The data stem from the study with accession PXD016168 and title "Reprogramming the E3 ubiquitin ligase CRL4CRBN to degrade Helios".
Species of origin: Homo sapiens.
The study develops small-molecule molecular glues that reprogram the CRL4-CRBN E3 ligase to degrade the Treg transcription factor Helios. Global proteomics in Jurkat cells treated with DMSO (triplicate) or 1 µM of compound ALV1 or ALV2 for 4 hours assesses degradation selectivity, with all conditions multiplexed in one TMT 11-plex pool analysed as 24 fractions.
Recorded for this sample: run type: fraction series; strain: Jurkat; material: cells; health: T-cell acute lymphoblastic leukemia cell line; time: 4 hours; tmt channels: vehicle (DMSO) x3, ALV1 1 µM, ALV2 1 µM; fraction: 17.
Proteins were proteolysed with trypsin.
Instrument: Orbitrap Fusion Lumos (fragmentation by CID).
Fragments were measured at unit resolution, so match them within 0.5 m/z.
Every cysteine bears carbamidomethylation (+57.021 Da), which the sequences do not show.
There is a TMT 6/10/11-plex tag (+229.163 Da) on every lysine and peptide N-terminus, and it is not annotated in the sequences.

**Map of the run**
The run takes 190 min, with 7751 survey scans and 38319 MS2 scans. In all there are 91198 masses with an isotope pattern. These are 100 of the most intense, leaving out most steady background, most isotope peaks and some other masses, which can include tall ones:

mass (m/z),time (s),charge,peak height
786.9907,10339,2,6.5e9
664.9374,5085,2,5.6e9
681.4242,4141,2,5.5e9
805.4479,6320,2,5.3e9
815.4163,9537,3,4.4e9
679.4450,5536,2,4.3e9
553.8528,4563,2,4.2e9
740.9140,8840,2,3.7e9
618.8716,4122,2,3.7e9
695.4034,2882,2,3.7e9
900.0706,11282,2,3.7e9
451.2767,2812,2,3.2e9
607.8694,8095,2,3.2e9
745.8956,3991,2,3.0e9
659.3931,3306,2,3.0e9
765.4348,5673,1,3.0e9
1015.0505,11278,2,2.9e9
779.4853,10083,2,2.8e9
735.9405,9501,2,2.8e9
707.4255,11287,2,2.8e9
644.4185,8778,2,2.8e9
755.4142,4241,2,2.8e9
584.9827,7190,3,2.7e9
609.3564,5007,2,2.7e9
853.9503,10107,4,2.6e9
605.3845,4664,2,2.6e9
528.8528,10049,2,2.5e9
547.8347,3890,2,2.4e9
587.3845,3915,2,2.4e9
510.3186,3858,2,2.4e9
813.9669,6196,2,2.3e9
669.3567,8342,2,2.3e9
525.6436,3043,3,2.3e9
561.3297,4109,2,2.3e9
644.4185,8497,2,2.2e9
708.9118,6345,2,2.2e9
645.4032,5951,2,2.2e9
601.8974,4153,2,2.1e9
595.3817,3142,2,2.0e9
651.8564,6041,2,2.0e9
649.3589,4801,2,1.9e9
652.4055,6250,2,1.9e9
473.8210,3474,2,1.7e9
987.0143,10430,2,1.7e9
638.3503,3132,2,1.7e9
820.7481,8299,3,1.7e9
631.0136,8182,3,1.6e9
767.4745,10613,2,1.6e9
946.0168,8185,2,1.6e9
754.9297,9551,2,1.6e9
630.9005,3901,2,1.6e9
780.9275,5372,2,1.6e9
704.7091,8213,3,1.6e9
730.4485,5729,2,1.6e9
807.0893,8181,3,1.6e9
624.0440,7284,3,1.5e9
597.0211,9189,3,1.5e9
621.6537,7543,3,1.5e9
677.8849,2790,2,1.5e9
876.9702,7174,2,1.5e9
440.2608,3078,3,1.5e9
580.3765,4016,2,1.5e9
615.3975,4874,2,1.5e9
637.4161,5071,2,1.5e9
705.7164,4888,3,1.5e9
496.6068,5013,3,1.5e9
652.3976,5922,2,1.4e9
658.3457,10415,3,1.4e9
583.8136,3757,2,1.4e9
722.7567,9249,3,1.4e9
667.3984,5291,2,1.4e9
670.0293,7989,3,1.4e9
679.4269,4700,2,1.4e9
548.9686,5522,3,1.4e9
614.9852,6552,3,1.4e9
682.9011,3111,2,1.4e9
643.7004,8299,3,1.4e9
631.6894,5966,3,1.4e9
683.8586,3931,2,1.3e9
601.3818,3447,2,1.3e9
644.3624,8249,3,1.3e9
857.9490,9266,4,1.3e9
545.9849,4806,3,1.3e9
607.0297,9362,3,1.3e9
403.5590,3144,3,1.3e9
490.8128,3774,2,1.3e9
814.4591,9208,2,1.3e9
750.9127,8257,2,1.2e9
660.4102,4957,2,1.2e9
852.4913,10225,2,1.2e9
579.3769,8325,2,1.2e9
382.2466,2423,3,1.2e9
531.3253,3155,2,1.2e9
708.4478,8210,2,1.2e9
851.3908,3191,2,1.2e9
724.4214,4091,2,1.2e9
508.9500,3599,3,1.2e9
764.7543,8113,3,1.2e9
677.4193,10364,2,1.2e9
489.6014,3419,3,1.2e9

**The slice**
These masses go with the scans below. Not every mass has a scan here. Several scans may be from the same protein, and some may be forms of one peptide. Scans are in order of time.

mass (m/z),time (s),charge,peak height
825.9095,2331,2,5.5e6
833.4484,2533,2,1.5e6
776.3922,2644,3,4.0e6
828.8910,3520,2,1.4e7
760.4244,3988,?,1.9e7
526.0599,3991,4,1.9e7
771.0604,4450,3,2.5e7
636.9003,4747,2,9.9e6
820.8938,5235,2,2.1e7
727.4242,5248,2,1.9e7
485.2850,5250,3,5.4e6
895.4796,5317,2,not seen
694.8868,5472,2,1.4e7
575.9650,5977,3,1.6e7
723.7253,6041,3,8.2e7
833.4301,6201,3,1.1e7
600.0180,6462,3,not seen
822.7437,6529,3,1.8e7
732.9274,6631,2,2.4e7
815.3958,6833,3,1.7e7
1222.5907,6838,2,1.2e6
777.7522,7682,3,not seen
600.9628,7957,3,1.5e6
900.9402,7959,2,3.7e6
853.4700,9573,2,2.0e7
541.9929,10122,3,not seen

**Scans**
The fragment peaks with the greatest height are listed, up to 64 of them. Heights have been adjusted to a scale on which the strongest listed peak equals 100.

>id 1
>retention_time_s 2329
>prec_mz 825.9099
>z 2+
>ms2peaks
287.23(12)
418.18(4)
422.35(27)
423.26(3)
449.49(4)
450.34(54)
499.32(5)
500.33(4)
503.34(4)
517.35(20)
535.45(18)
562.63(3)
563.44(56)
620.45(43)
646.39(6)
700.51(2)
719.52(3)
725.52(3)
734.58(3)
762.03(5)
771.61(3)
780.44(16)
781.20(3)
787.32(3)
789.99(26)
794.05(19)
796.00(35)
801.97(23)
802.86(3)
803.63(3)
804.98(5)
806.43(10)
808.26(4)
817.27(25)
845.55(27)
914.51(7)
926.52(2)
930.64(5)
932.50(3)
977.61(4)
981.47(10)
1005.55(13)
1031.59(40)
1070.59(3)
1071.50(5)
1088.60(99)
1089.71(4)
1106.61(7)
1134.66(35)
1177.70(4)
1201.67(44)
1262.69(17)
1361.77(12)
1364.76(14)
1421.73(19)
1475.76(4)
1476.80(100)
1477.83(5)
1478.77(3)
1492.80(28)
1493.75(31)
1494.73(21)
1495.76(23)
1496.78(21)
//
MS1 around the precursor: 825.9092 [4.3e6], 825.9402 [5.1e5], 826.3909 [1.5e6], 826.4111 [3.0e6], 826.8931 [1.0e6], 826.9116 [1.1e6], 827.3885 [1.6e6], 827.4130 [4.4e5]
Assigned peaks: y4 at 517.35, y5 at 646.39, y6 at 806.43, y8 at 1031.59, y9 at 1088.60, y10 at 1201.67, y11 at 1364.76, b1 at 287.23, b2 at 450.34, b3 at 563.44, b4 at 620.45, b6 at 845.55, b7 at 1005.55, b8 at 1134.66, b9 at 1262.69, b10 at 1361.77, b11 at 1476.80, y4-H2O at 499.32, y9-H2O at 1070.59, y9-NH3 at 1071.50, b5-NH3 at 700.51, a2 at 422.35, a3 at 535.45, a7 at 977.61, a8 at 1106.61, prec-H2O 2+ at 817.27, y9 isotope at 1089.71, b11 isotope at 1477.83
Shortlist:
#1 GYLGPQCEQVDR (prob. 0.99)
Source protein: Hedgehog-interacting protein (HHIP, Q96QV1)

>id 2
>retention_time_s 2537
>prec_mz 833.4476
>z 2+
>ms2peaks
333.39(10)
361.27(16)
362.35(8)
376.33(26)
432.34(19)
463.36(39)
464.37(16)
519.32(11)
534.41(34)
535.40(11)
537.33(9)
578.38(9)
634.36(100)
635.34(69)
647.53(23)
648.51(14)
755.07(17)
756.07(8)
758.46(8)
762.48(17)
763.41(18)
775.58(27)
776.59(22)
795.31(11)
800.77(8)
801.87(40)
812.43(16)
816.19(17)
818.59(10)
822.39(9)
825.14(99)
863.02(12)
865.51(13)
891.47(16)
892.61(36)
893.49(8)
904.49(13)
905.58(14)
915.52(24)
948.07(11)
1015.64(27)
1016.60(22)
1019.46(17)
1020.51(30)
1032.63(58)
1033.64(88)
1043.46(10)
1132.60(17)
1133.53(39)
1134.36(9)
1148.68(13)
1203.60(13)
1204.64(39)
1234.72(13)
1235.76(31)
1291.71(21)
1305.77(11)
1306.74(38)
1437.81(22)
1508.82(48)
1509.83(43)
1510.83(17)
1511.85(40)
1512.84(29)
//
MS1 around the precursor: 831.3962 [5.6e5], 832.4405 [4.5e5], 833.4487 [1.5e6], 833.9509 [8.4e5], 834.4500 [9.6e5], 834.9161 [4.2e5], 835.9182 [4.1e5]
Assigned peaks: y1 at 376.33, y2 at 463.36, y3 at 534.41, y4 at 647.53, y5 at 775.58, y6 at 904.49, y7 at 1032.63, y9 at 1234.72, y10 at 1305.77, b1 at 361.27, b2 at 432.34, b3 at 519.32, b4 at 634.36, b5 at 762.48, b6 at 891.47, b7 at 1019.46, b8 at 1132.60, b9 at 1203.60, y5-NH3 at 758.46, y7-NH3 at 1015.64, a1 at 333.39, y2 isotope at 464.37, y3 isotope at 535.40
Shortlist:
#1 MASDQEQLASK (prob. 0.99)
Source protein: Trinucleotide repeat-containing gene 18 protein (TNRC18, O15417)

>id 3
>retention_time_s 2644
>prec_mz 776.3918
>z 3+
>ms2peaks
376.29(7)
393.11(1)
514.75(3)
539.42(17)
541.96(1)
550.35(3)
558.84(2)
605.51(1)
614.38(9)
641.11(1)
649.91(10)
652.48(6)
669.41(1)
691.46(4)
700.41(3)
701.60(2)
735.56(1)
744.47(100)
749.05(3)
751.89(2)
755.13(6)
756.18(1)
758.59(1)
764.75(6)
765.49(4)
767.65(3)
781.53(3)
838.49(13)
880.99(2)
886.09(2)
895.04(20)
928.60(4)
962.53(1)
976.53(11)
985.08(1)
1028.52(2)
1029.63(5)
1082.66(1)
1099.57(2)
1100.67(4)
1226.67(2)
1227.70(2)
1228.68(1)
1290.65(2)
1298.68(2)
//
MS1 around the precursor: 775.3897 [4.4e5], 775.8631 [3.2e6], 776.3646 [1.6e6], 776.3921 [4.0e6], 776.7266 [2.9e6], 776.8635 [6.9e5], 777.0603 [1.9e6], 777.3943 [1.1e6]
Assigned peaks: y1 at 376.29, y2 at 539.42, y3 at 652.48, y4 at 781.53, y5 at 928.60, y6 at 1029.63, y7 at 1100.67, b8 at 1028.52, b8 2+ at 514.75, b9 at 1099.57, b9 2+ at 550.35, b10 at 1227.70, b10 2+ at 614.38, b11 at 1298.68, b11 2+ at 649.91, b12 2+ at 700.41, b14 2+ at 838.49, b15 2+ at 895.04, b16 2+ at 976.53, b12-H2O 2+ at 691.46, b15-H2O 2+ at 886.09
Shortlist:
#1 SGHSSVEDAQATM(+15.99)ELYK (prob. 0.99)
Source protein: Interferon-stimulated 20 kDa exonuclease-like 2 (ISG20L2, Q9H9L3)

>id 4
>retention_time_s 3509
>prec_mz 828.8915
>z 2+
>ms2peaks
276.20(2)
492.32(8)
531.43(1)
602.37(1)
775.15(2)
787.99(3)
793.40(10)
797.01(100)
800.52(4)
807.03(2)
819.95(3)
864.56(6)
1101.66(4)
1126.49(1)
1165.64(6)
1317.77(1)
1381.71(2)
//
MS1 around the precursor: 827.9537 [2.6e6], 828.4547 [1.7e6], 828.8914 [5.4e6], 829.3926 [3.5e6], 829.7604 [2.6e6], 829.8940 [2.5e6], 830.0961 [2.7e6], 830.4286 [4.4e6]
Assigned peaks: y2 at 276.20, y4 at 492.32, y6 at 793.40, y9 at 1126.49, b3 at 531.43, b4 at 602.37, b6 at 864.56, b8 at 1165.64, b10 at 1381.71, prec-H2O 2+ at 819.95
Shortlist:
#1 STLAM(+15.99)DWDSETR (prob. 0.90)
Source protein: Ubiquitin carboxyl-terminal hydrolase 4 (USP4, Q13107)

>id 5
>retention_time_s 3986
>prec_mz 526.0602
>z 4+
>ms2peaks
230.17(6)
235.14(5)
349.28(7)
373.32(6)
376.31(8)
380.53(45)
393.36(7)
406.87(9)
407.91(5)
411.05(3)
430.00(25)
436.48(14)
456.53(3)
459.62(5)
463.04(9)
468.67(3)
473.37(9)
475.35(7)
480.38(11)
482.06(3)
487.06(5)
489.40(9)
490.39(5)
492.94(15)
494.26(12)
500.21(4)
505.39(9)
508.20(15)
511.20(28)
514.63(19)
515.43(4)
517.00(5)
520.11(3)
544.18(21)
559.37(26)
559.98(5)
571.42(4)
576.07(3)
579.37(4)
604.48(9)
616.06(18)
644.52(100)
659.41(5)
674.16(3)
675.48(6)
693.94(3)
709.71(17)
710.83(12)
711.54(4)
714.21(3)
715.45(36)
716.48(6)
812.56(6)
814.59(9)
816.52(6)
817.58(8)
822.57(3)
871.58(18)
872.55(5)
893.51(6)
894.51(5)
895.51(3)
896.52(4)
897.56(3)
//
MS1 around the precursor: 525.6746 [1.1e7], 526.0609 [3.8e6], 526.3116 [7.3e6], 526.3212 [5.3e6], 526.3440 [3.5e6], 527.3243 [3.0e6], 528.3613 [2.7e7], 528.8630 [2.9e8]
Assigned peaks: y1 at 376.31, y2 at 505.39, y3 at 604.48, y4 at 675.48, y5 at 812.56, y5 2+ at 406.87, y8 2+ at 559.37, y9 2+ at 616.06, y10 2+ at 644.52, y10 3+ at 430.00, y11 2+ at 693.94, y11 3+ at 463.04, y13 3+ at 511.20, b2 at 456.53, b3 at 571.42, b5 at 715.45, b6 at 814.59, b7 at 871.58, b7 2+ at 436.48, b8 2+ at 492.94, b5 isotope at 716.48, b7 isotope at 872.55
Shortlist:
#1 LIDSGVGLAPHHAVEK (prob. 0.99)
Source protein: Lysine-specific demethylase 5A (KDM5A, P29375)

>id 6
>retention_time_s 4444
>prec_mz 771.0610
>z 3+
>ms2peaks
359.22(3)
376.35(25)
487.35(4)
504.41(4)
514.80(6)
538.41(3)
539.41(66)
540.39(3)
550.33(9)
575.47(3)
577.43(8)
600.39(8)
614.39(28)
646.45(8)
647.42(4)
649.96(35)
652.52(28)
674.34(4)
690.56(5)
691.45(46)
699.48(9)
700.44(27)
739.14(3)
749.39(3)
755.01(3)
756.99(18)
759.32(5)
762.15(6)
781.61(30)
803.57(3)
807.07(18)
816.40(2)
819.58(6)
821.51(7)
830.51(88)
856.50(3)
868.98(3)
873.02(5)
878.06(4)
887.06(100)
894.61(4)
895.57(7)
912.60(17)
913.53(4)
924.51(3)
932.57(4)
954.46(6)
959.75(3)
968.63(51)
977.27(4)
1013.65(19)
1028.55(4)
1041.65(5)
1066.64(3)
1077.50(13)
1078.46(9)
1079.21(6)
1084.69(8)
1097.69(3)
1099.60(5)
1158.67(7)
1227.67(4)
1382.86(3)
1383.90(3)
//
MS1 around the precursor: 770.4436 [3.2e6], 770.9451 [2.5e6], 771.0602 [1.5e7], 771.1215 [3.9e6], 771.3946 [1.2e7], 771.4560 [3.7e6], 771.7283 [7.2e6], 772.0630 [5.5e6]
Relative to scan 3, this peptide measures about 15.99 Da lighter. The peaks in common include scan 3's b9 2+, b10, b10 2+, b11 2+, y1, y2, y3 and y4. Shifted by that mass, divided by the ion's charge: scan 3's b14 2+ to 830.51, b15 2+ to 887.06, b16 2+ to 968.63, y5 to 912.60, y6 to 1013.65.
Assigned peaks: y1 at 376.35, y2 at 539.41, y3 at 652.52, y4 at 781.61, y5 at 912.60, y6 at 1013.65, y7 at 1084.69, b8 at 1028.55, b8 2+ at 514.80, b9 at 1099.60, b9 2+ at 550.33, b10 at 1227.67, b10 2+ at 614.39, b11 2+ at 649.96, b14 2+ at 830.51, b15 2+ at 887.06, b16 2+ at 968.63, y5-H2O at 894.61, y7-H2O at 1066.64, b13-H2O 2+ at 756.99, y2 isotope at 540.39
Shortlist:
#1 SGHSSVEDAQATMELYK (prob. 0.99)
Source protein: Interferon-stimulated 20 kDa exonuclease-like 2 (ISG20L2, Q9H9L3)

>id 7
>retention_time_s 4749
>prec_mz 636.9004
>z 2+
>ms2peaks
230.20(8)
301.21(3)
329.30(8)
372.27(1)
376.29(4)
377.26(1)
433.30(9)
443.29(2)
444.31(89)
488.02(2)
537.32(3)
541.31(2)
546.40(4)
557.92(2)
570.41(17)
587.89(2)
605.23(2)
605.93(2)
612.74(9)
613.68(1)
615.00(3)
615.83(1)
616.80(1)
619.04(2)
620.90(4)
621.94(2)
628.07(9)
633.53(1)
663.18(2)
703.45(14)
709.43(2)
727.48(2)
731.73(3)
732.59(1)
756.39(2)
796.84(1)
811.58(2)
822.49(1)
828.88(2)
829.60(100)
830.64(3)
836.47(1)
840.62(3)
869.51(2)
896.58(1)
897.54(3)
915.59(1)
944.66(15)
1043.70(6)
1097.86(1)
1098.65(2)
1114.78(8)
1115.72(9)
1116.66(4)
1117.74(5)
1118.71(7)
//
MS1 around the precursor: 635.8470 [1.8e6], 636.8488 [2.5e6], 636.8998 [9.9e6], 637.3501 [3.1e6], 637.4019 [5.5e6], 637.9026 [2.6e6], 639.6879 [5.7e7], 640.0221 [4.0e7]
Assigned peaks: y1 at 376.29, y2 at 433.30, y3 at 546.40, y6 at 829.60, y7 at 944.66, b1 at 329.30, b2 at 444.31, b5 at 727.48, b6 at 840.62, b7 at 897.54, a1 at 301.21, a7 at 869.51, prec-H2O 2+ at 628.07, y1 isotope at 377.26, y6 isotope at 830.64
Shortlist:
#1 VDPVSLGK (prob. 0.99)
Source protein: G protein-regulated inducer of neurite outgrowth 1 (GPRIN1, Q7Z2K8)

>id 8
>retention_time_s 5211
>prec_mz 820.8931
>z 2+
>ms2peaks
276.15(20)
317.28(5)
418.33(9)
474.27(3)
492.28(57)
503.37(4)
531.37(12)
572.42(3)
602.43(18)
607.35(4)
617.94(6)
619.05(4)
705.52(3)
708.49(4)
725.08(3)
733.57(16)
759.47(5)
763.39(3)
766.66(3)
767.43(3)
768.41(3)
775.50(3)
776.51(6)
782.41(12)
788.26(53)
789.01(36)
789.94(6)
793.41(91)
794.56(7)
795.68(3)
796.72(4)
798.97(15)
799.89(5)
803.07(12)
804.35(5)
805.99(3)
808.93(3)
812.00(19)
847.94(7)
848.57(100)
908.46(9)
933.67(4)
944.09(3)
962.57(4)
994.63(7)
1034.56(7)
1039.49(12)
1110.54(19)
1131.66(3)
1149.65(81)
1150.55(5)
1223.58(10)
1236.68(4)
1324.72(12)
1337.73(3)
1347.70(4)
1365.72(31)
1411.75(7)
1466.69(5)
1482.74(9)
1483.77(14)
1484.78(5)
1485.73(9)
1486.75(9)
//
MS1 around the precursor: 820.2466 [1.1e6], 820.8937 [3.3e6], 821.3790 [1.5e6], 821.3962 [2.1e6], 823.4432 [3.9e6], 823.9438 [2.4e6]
Compared with scan 4, this peptide measures about 16.00 Da lighter. The peaks in common include scan 4's b3, b4, y2, y4 and y6. Shifted by that mass: scan 4's b6 to 848.57, b8 to 1149.65, b10 to 1365.72, y9 to 1110.54.
Assigned peaks: y2 at 276.15, y4 at 492.28, y5 at 607.35, y6 at 793.41, y7 at 908.46, y8 at 1039.49, y9 at 1110.54, y10 at 1223.58, y11 at 1324.72, b1 at 317.28, b2 at 418.33, b3 at 531.37, b4 at 602.43, b5 at 733.57, b6 at 848.57, b7 at 1034.56, b8 at 1149.65, b9 at 1236.68, b10 at 1365.72, b11 at 1466.69, y4-H2O at 474.27, y6-H2O at 775.50, b8-H2O at 1131.66, b10-H2O at 1347.70, a3 at 503.37, a5 at 705.52, a10 at 1337.73, prec-H2O 2+ at 812.00, y6 isotope at 794.56, b8 isotope at 1150.55
Shortlist:
#1 STLAMDWDSETR (prob. 0.99)
Source protein: Ubiquitin carboxyl-terminal hydrolase 4 (USP4, Q13107)

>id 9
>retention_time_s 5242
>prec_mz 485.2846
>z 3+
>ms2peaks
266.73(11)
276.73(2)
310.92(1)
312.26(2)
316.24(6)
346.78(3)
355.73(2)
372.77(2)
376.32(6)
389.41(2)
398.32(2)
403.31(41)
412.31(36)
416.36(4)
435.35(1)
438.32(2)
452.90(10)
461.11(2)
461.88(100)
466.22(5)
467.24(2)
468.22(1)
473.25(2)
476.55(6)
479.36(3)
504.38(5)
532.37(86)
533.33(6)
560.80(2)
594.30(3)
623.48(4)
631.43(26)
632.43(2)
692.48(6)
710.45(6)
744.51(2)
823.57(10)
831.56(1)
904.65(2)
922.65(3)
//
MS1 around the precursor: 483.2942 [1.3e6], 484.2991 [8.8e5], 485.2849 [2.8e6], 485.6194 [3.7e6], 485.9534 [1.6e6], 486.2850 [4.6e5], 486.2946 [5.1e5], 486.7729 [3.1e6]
Assigned peaks: y4 at 532.37, y4 2+ at 266.73, y5 at 631.43, y5 2+ at 316.24, y6 at 744.51, y7 at 831.56, y7 2+ at 416.36, b5 at 623.48, b6 at 710.45, b6 2+ at 355.73, b7 at 823.57, b7 2+ at 412.31, b8 at 922.65, b8 2+ at 461.88, b6-H2O at 692.48, b6-H2O 2+ at 346.78, b7-H2O 2+ at 403.31, b8-H2O 2+ at 452.90, prec-H2O 3+ at 479.36, y4 isotope at 533.33, y5 isotope at 632.43
Shortlist:
#1 AGPPASIVPLM(+15.99)R (prob. 0.90)
Source protein: Serine/threonine-protein kinase PAK 4 (PAK4, O96013)

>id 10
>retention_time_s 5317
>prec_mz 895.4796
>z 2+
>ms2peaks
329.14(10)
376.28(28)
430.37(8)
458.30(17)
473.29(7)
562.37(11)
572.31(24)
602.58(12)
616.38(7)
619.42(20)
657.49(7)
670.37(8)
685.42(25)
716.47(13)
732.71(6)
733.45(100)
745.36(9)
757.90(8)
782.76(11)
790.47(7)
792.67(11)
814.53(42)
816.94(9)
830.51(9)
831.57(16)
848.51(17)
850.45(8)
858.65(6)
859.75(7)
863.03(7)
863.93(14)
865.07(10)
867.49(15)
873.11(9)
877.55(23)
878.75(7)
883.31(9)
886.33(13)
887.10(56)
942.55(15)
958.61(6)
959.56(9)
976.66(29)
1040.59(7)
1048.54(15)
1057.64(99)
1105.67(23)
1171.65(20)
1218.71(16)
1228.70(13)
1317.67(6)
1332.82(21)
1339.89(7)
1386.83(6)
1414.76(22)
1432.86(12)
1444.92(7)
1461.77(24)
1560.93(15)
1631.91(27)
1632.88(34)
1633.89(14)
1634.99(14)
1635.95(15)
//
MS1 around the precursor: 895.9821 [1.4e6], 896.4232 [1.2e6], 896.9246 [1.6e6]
Assigned peaks: y1 at 376.28, y2 at 562.37, y3 at 619.42, y4 at 733.45, y5 at 848.51, y6 at 976.66, y7 at 1105.67, y8 at 1218.71, y9 at 1332.82, y10 at 1461.77, b2 at 458.30, b3 at 572.31, b4 at 685.42, b5 at 814.53, b6 at 942.55, b7 at 1057.64, b8 at 1171.65, b9 at 1228.70, b10 at 1414.76, y4-NH3 at 716.47, y5-H2O at 830.51, y5-NH3 at 831.57, y6-H2O at 958.61, y6-NH3 at 959.56, b7-NH3 at 1040.59, a2 at 430.37, a4 at 657.49, a10 at 1386.83, prec-H2O 2+ at 886.33
Shortlist:
#1 VENLEQDNGWK (prob. 0.99)
Source protein: Inositol polyphosphate multikinase (IPMK, Q8NFU5)

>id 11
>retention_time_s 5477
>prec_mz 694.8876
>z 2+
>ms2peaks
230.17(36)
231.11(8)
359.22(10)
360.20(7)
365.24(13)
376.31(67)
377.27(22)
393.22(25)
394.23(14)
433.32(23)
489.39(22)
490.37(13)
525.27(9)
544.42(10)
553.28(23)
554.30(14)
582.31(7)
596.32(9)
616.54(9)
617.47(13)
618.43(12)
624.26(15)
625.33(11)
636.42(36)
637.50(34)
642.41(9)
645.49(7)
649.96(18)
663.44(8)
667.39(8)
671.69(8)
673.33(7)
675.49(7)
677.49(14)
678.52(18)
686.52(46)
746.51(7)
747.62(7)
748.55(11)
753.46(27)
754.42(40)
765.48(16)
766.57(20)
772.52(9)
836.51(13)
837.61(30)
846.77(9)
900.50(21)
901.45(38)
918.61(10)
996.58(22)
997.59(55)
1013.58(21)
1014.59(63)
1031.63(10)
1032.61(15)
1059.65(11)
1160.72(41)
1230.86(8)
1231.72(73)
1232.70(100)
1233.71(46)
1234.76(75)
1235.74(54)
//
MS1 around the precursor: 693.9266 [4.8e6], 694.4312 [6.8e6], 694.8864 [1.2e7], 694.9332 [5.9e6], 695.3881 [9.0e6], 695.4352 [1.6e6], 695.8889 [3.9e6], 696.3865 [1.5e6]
Assigned peaks: y1 at 376.31, y2 at 489.39, y3 at 636.42, y4 at 765.48, y5 at 836.51, y6 at 996.58, b1 at 393.22, b2 at 553.28, b3 at 624.26, b4 at 753.46, b5 at 900.50, b6 at 1013.58, y1-NH3 at 359.22, a1 at 365.24, a2 at 525.27, a3 at 596.32, y1 isotope at 377.27
Shortlist:
#1 YCAEFIK (prob. 0.99)
Source protein: Ubiquitin-like-conjugating enzyme ATG10 (ATG10, Q9H0Y0)

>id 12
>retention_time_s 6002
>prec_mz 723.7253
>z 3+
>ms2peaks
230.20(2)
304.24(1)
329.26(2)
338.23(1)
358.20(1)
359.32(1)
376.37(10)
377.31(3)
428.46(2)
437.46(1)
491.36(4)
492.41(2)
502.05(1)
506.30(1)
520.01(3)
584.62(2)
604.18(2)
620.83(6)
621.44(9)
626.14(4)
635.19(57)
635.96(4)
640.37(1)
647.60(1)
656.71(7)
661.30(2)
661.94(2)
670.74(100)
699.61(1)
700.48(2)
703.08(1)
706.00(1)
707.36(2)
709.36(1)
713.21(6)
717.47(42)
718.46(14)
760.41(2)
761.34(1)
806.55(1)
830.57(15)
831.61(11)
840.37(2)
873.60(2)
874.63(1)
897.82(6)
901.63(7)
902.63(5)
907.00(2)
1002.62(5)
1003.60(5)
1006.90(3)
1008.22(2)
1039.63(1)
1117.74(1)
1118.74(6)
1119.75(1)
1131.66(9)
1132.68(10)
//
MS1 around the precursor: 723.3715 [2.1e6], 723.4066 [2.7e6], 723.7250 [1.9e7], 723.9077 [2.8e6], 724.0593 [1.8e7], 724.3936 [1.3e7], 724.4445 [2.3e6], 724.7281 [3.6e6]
Assigned peaks: y1 at 376.37, y2 at 491.36, y4 at 717.47, y5 at 830.57, y6 at 901.63, y7 2+ at 520.01, y8 2+ at 584.62, b6 at 873.60, b7 at 1002.62, b8 at 1131.66, b9 2+ at 635.19, b10 2+ at 670.74, y1 isotope at 377.31, y4 isotope at 718.46, b6 isotope at 874.63, y6 isotope at 902.63
Shortlist:
#1 QGPFTLEEHALPEDK (prob. 0.99)
Source protein: Pseudouridylate synthase TRUB1 (TRUB1, Q8WWH5)

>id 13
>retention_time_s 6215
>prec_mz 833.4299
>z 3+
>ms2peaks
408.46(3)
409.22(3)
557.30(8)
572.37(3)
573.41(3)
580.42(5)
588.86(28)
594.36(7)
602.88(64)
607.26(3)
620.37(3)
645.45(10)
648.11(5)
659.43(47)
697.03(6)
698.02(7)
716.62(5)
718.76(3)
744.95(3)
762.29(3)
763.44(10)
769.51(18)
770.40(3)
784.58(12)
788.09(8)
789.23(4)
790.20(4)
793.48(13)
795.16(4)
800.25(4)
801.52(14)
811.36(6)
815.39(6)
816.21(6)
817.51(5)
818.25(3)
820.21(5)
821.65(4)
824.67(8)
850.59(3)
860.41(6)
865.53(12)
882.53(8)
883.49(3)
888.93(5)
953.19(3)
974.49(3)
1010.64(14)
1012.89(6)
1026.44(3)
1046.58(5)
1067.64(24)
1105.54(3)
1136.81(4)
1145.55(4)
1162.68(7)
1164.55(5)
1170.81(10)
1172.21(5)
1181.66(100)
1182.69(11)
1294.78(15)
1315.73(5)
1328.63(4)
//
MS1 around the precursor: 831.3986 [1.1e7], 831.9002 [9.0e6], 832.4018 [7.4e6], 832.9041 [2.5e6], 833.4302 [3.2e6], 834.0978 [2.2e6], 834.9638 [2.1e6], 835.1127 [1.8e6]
Assigned peaks: y5 at 594.36, y7 at 850.59, y10 at 1181.66, y11 at 1294.78, y12 2+ at 716.62, y13 2+ at 744.95, b4 at 557.30, b6 at 769.51, b7 at 882.53, b8 at 1010.64, b9 at 1067.64, b10 2+ at 602.88, b11 2+ at 659.43, b16 2+ at 953.19, b20 2+ at 1162.68, y15 2+ or b7-NH3 at 865.53, b6 isotope at 770.40, b7 isotope at 883.49, y10 isotope at 1182.69
Shortlist:
#1 AAANPDLQGHLPSFQQSAFNR (prob. 0.99)
Source protein: Lysine-specific demethylase 5A (KDM5A, P29375)

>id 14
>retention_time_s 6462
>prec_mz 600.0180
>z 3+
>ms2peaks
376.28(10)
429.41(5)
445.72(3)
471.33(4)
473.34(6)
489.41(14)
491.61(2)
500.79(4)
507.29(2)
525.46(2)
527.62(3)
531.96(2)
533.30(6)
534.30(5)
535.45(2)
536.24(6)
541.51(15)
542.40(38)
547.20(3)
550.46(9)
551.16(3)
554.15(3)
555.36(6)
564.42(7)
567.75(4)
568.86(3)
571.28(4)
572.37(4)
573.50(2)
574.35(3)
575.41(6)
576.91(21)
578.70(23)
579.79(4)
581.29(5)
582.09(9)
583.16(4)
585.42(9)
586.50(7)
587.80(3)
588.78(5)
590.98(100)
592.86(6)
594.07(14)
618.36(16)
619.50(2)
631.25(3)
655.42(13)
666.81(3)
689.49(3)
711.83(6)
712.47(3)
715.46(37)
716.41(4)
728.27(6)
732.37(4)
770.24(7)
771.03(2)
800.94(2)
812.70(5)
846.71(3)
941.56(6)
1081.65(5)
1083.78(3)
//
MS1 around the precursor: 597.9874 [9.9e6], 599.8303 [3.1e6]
Assigned peaks: y1 at 376.28, y2 at 489.41, y3 at 618.36, y6 2+ at 429.41, y8 2+ at 542.40, b3 at 473.34, b5 at 715.46, b7 at 941.56, b9 at 1081.65, b9 2+ at 541.51, b10 2+ at 590.98, b11 2+ at 655.42, b10-H2O 2+ at 582.09, prec-H2O 3+ at 594.07, y3 isotope at 619.50, b5 isotope at 716.41
Shortlist:
#1 GSVLEPEGT(-18.01)VEIK (prob. 0.85)
#2 anything else (prob. 0.15)
Source protein: Acetyl-CoA carboxylase 1 (ACACA, Q13085)

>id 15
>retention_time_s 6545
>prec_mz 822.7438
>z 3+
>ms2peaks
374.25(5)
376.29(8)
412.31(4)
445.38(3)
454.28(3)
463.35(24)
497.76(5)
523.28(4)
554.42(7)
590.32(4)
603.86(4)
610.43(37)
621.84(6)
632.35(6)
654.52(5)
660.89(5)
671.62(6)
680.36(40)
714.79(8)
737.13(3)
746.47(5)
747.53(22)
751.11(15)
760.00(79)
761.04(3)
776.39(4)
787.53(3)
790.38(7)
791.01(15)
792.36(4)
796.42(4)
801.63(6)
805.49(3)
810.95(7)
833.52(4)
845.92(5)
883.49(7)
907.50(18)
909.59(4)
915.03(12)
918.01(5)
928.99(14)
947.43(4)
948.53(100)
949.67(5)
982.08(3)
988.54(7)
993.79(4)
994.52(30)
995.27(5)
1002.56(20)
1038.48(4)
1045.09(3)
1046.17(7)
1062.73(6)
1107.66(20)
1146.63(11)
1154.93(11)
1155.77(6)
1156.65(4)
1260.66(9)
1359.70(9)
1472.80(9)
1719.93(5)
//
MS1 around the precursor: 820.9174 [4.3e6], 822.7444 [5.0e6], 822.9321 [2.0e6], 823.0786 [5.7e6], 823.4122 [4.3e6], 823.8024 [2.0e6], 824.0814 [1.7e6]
Assigned peaks: y1 at 376.29, y2 at 463.35, y3 at 610.43, y4 at 747.53, y5 at 907.50, y5 2+ at 454.28, y6 at 994.52, y7 at 1107.66, y7 2+ at 554.42, y8 2+ at 603.86, y9 2+ at 660.89, y11 2+ at 760.00, y14 2+ at 918.01, y16 2+ at 1062.73, b3 at 632.35, b4 at 746.47, b5 at 833.52, b6 at 948.53, b8 at 1146.63, b9 at 1260.66, b10 at 1359.70, b10 2+ at 680.36, b11 at 1472.80, b11 2+ at 737.13, b13 at 1719.93, b14 2+ at 928.99, b15 2+ at 1002.56, b16 2+ at 1046.17, y2-H2O at 445.38, y11-H2O 2+ at 751.11, b9-H2O 2+ at 621.84, a5 at 805.49, b6 isotope at 949.67
Shortlist:
#1 LCENSDPTNVLSCHFSK (prob. 0.99)
Source protein: Ubiquitin carboxyl-terminal hydrolase 4 (USP4, Q13107)

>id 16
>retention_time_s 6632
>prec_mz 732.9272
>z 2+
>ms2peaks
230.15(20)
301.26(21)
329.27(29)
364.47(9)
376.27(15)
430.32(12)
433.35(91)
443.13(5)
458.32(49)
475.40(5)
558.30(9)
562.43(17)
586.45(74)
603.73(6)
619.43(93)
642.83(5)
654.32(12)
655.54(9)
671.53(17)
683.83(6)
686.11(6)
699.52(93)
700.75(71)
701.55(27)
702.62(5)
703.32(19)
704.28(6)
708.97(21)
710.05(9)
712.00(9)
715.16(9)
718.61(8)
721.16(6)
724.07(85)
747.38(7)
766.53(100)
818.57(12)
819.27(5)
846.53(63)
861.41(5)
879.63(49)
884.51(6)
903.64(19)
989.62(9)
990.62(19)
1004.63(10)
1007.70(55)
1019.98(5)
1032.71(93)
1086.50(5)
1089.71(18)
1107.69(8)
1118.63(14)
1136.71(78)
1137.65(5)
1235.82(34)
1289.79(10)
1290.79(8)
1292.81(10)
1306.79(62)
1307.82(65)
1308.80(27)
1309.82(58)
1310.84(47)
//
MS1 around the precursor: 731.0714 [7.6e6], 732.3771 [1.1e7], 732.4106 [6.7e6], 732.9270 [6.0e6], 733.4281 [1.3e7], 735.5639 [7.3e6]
Assigned peaks: y1 at 376.27, y2 at 433.35, y3 at 562.43, y4 at 619.43, y5 at 766.53, y6 at 879.63, y7 at 1007.70, y8 at 1136.71, b1 at 329.27, b2 at 458.32, b3 at 586.45, b4 at 699.52, b5 at 846.53, b6 at 903.64, b7 at 1032.71, b8 at 1089.71, y7-H2O at 989.62, y7-NH3 at 990.62, y8-H2O at 1118.63, a2 at 430.32, a3 at 558.30, a4 at 671.53, a5 at 818.57, a7 at 1004.63, a1 or y4-H2O 2+ at 301.26, prec-H2O 2+ at 724.07, y8 isotope at 1137.65
Shortlist:
#1 VEQLFGEGK (prob. 0.99)
Source protein: Lysine-specific demethylase 5A (KDM5A, P29375)

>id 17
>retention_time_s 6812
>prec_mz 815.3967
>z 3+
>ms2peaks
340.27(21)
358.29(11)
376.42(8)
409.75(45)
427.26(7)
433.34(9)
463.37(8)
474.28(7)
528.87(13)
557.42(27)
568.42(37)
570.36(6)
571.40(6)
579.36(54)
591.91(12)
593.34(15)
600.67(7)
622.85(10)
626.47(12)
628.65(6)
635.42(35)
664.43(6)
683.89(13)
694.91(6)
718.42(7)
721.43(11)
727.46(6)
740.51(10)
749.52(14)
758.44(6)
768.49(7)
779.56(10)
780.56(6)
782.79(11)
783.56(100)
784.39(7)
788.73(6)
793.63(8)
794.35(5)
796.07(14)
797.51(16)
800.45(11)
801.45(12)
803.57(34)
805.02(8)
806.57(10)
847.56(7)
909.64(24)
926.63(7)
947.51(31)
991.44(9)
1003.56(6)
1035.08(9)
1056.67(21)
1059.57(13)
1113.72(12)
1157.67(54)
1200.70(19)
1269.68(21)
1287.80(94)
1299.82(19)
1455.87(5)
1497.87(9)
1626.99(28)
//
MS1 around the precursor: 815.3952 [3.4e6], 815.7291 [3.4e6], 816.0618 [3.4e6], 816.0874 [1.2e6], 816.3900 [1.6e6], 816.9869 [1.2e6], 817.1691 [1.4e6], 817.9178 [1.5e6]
Assigned peaks: y4 at 433.34, y5 at 593.34, y6 at 664.43, y7 at 721.43, y8 2+ at 409.75, y9 at 947.51, y9 2+ at 474.28, y11 at 1157.67, y11 2+ at 579.36, y12 2+ at 622.85, y14 2+ at 694.91, y15 2+ at 768.49, b1 at 358.29, b3 at 568.42, b5 at 780.56, b6 at 909.64, b7 at 1056.67, b7 2+ at 528.87, b8 at 1113.72, b8 2+ at 557.42, b9 at 1200.70, b10 at 1287.80, b12 at 1497.87, b12 2+ at 749.52, b13 at 1626.99, b16 2+ at 926.63, y8-H2O at 800.45, y8-NH3 at 801.45, y11-H2O 2+ at 570.36, y20-H2O 2+ at 1035.08, b10-H2O 2+ at 635.42, b11-H2O 2+ at 683.89, b12-H2O 2+ at 740.51, b13-H2O 2+ at 805.02, a2 at 427.26
Shortlist:
#1 QPLPDEFGSSPLEPGACNGSR (prob. 0.99)
Source protein: Ubiquitin carboxyl-terminal hydrolase 4 (USP4, Q13107)

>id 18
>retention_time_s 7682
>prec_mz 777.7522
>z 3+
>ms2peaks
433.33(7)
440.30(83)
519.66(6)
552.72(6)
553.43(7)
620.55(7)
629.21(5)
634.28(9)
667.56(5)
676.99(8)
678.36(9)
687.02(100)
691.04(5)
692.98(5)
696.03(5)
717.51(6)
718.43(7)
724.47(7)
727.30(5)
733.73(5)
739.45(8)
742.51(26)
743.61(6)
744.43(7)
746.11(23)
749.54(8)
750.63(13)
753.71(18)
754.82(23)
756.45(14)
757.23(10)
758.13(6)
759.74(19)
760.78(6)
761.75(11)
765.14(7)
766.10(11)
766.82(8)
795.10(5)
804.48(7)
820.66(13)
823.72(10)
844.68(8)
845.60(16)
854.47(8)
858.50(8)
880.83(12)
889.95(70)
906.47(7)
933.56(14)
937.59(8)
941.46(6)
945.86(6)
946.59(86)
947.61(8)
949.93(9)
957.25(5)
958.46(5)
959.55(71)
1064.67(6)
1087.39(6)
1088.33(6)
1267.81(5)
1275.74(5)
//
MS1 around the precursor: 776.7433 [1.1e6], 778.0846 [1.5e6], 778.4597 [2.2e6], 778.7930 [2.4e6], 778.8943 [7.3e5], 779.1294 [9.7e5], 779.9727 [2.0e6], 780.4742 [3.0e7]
Assigned peaks: y4 at 440.30, y5 at 553.43, y7 at 753.71, y8 at 854.47, y10 at 1064.67, y13 at 1275.74, y14 2+ at 687.02, b5 at 858.50, b6 at 959.55, b10 at 1267.81, b10 2+ at 634.28, b12 2+ at 739.45, b15 2+ at 889.95, b16 2+ at 946.59, b6-H2O at 941.46, b14-H2O 2+ at 845.60, b16-H2O 2+ at 937.59
Shortlist:
#1 Q(+0.98)LQEETPPGGPLTEALPPAR (prob. 0.75)
#2 QLQ(+0.98)EETPPGGPLTEALPPAR (prob. 0.15)
Source protein: NADH dehydrogenase [ubiquinone] 1 beta subcomplex subunit 9 (NDUFB9, Q9Y6M9)

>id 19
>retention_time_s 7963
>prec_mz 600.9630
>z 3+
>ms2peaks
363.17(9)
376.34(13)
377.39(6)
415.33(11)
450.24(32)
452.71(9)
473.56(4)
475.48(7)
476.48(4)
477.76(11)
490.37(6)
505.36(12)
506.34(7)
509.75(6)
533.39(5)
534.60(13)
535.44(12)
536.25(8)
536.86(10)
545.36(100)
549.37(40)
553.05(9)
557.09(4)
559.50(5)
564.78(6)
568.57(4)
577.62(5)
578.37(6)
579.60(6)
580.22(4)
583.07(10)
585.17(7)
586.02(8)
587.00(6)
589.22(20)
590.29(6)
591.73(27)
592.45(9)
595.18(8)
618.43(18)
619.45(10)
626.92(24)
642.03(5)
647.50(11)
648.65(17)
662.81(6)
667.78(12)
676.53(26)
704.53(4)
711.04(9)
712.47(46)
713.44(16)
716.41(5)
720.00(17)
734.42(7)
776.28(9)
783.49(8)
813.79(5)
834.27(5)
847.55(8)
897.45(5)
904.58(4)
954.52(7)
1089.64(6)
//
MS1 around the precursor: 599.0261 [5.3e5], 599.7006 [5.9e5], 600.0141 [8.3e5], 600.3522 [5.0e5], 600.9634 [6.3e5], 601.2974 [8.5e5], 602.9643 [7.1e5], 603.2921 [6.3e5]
Assigned peaks: y3 at 363.17, y4 at 450.24, y5 at 549.37, y6 at 712.47, y7 at 783.49, y8 at 897.45, y9 at 954.52, y9 2+ at 477.76, y10 2+ at 534.60, b3 at 647.50, b4 at 734.42, b5 at 847.55, b6 at 904.58, b8 at 1089.64, b8 2+ at 545.36, b9 2+ at 626.92, b10 2+ at 676.53, b11 2+ at 720.00, b4-H2O at 716.41, b11-H2O 2+ at 711.04, y6 isotope at 713.44
Shortlist:
#1 ACWSLGNAYVSMGR (prob. 0.99)
Source protein: G-protein-signaling modulator 1 (GPSM1, Q86YR5)

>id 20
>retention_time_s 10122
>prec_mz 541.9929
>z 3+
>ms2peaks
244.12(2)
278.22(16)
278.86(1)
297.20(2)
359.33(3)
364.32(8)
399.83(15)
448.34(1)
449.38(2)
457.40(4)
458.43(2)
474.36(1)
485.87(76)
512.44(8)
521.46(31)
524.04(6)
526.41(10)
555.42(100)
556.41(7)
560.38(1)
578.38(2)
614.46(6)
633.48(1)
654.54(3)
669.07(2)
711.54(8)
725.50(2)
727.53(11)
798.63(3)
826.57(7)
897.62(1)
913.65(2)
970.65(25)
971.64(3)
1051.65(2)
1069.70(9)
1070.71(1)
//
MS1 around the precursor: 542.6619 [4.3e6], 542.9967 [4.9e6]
Assigned peaks: y3 at 359.33, y5 at 555.42, y5 2+ at 278.22, y6 at 654.54, y7 at 711.54, y8 at 826.57, y9 at 897.62, b4 at 614.46, b5 at 727.53, b5 2+ at 364.32, b6 at 798.63, b6 2+ at 399.83, b7 at 913.65, b7 2+ at 457.40, b8 at 970.65, b8 2+ at 485.87, b9 at 1069.70, b9-H2O 2+ or b3-NH3 at 526.41, y5 isotope at 556.41, b8 isotope at 971.64, b9 isotope at 1070.71
Shortlist:
#1 LEAALADGVPVALR (prob. 0.99)
Source protein: AP-5 complex subunit beta-1 (AP5B1, Q2VPB7)

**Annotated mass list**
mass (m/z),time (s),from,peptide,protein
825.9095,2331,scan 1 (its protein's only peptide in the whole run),GYLGPQCEQVDR,HHIP (rests on one peptide)
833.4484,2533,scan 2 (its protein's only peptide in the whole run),MASDQEQLASK,TNRC18 (rests on one peptide)
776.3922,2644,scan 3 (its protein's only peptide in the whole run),SGHSSVEDAQATM(+15.99)ELYK,ISG20L2 (rests on one peptide)
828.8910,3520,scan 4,STLAM(+15.99)DWDSETR,USP4
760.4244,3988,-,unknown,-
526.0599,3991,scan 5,LIDSGVGLAPHHAVEK,KDM5A
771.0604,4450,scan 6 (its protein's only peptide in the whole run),SGHSSVEDAQATMELYK,ISG20L2 (rests on one peptide)
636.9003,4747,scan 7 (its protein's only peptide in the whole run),VDPVSLGK,GPRIN1 (rests on one peptide)
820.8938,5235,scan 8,STLAMDWDSETR,USP4
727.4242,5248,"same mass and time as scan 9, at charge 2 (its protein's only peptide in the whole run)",AGPPASIVPLM(+15.99)R,PAK4 (rests on one peptide)
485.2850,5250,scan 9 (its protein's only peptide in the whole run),AGPPASIVPLM(+15.99)R,PAK4 (rests on one peptide)
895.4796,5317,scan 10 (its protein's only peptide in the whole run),VENLEQDNGWK,IPMK (rests on one peptide)
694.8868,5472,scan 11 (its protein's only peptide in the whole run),YCAEFIK,ATG10 (rests on one peptide)
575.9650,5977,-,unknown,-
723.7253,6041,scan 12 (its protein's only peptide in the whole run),QGPFTLEEHALPEDK,TRUB1 (rests on one peptide)
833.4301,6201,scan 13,AAANPDLQGHLPSFQQSAFNR,KDM5A
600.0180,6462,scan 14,GSVLEPEGT(-18.01)VEIK,ACACA
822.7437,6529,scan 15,LCENSDPTNVLSCHFSK,USP4
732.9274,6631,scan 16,VEQLFGEGK,KDM5A
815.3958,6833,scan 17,QPLPDEFGSSPLEPGACNGSR,USP4
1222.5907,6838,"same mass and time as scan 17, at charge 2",QPLPDEFGSSPLEPGACNGSR,USP4
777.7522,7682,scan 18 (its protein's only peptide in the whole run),Q(+0.98)LQEETPPGGPLTEALPPAR (site uncertain),NDUFB9 (rests on one peptide)
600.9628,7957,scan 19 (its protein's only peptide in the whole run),ACWSLGNAYVSMGR,GPSM1 (rests on one peptide)
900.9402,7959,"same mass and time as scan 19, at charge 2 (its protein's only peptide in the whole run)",ACWSLGNAYVSMGR,GPSM1 (rests on one peptide)
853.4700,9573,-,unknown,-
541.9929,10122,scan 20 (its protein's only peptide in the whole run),LEAALADGVPVALR,AP5B1 (rests on one peptide)

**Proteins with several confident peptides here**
- Scans 4, 8, 15 and 17: 3 peptides of Ubiquitin carboxyl-terminal hydrolase 4 (USP4, Q13107). These scans cover residues 142-158, 633-653 and 736-747 of its 963 residues.
- Scans 5, 13 and 16: 3 peptides of Lysine-specific demethylase 5A (KDM5A, P29375). These scans cover residues 925-940, 1303-1323 and 1513-1521 of its 1690 residues.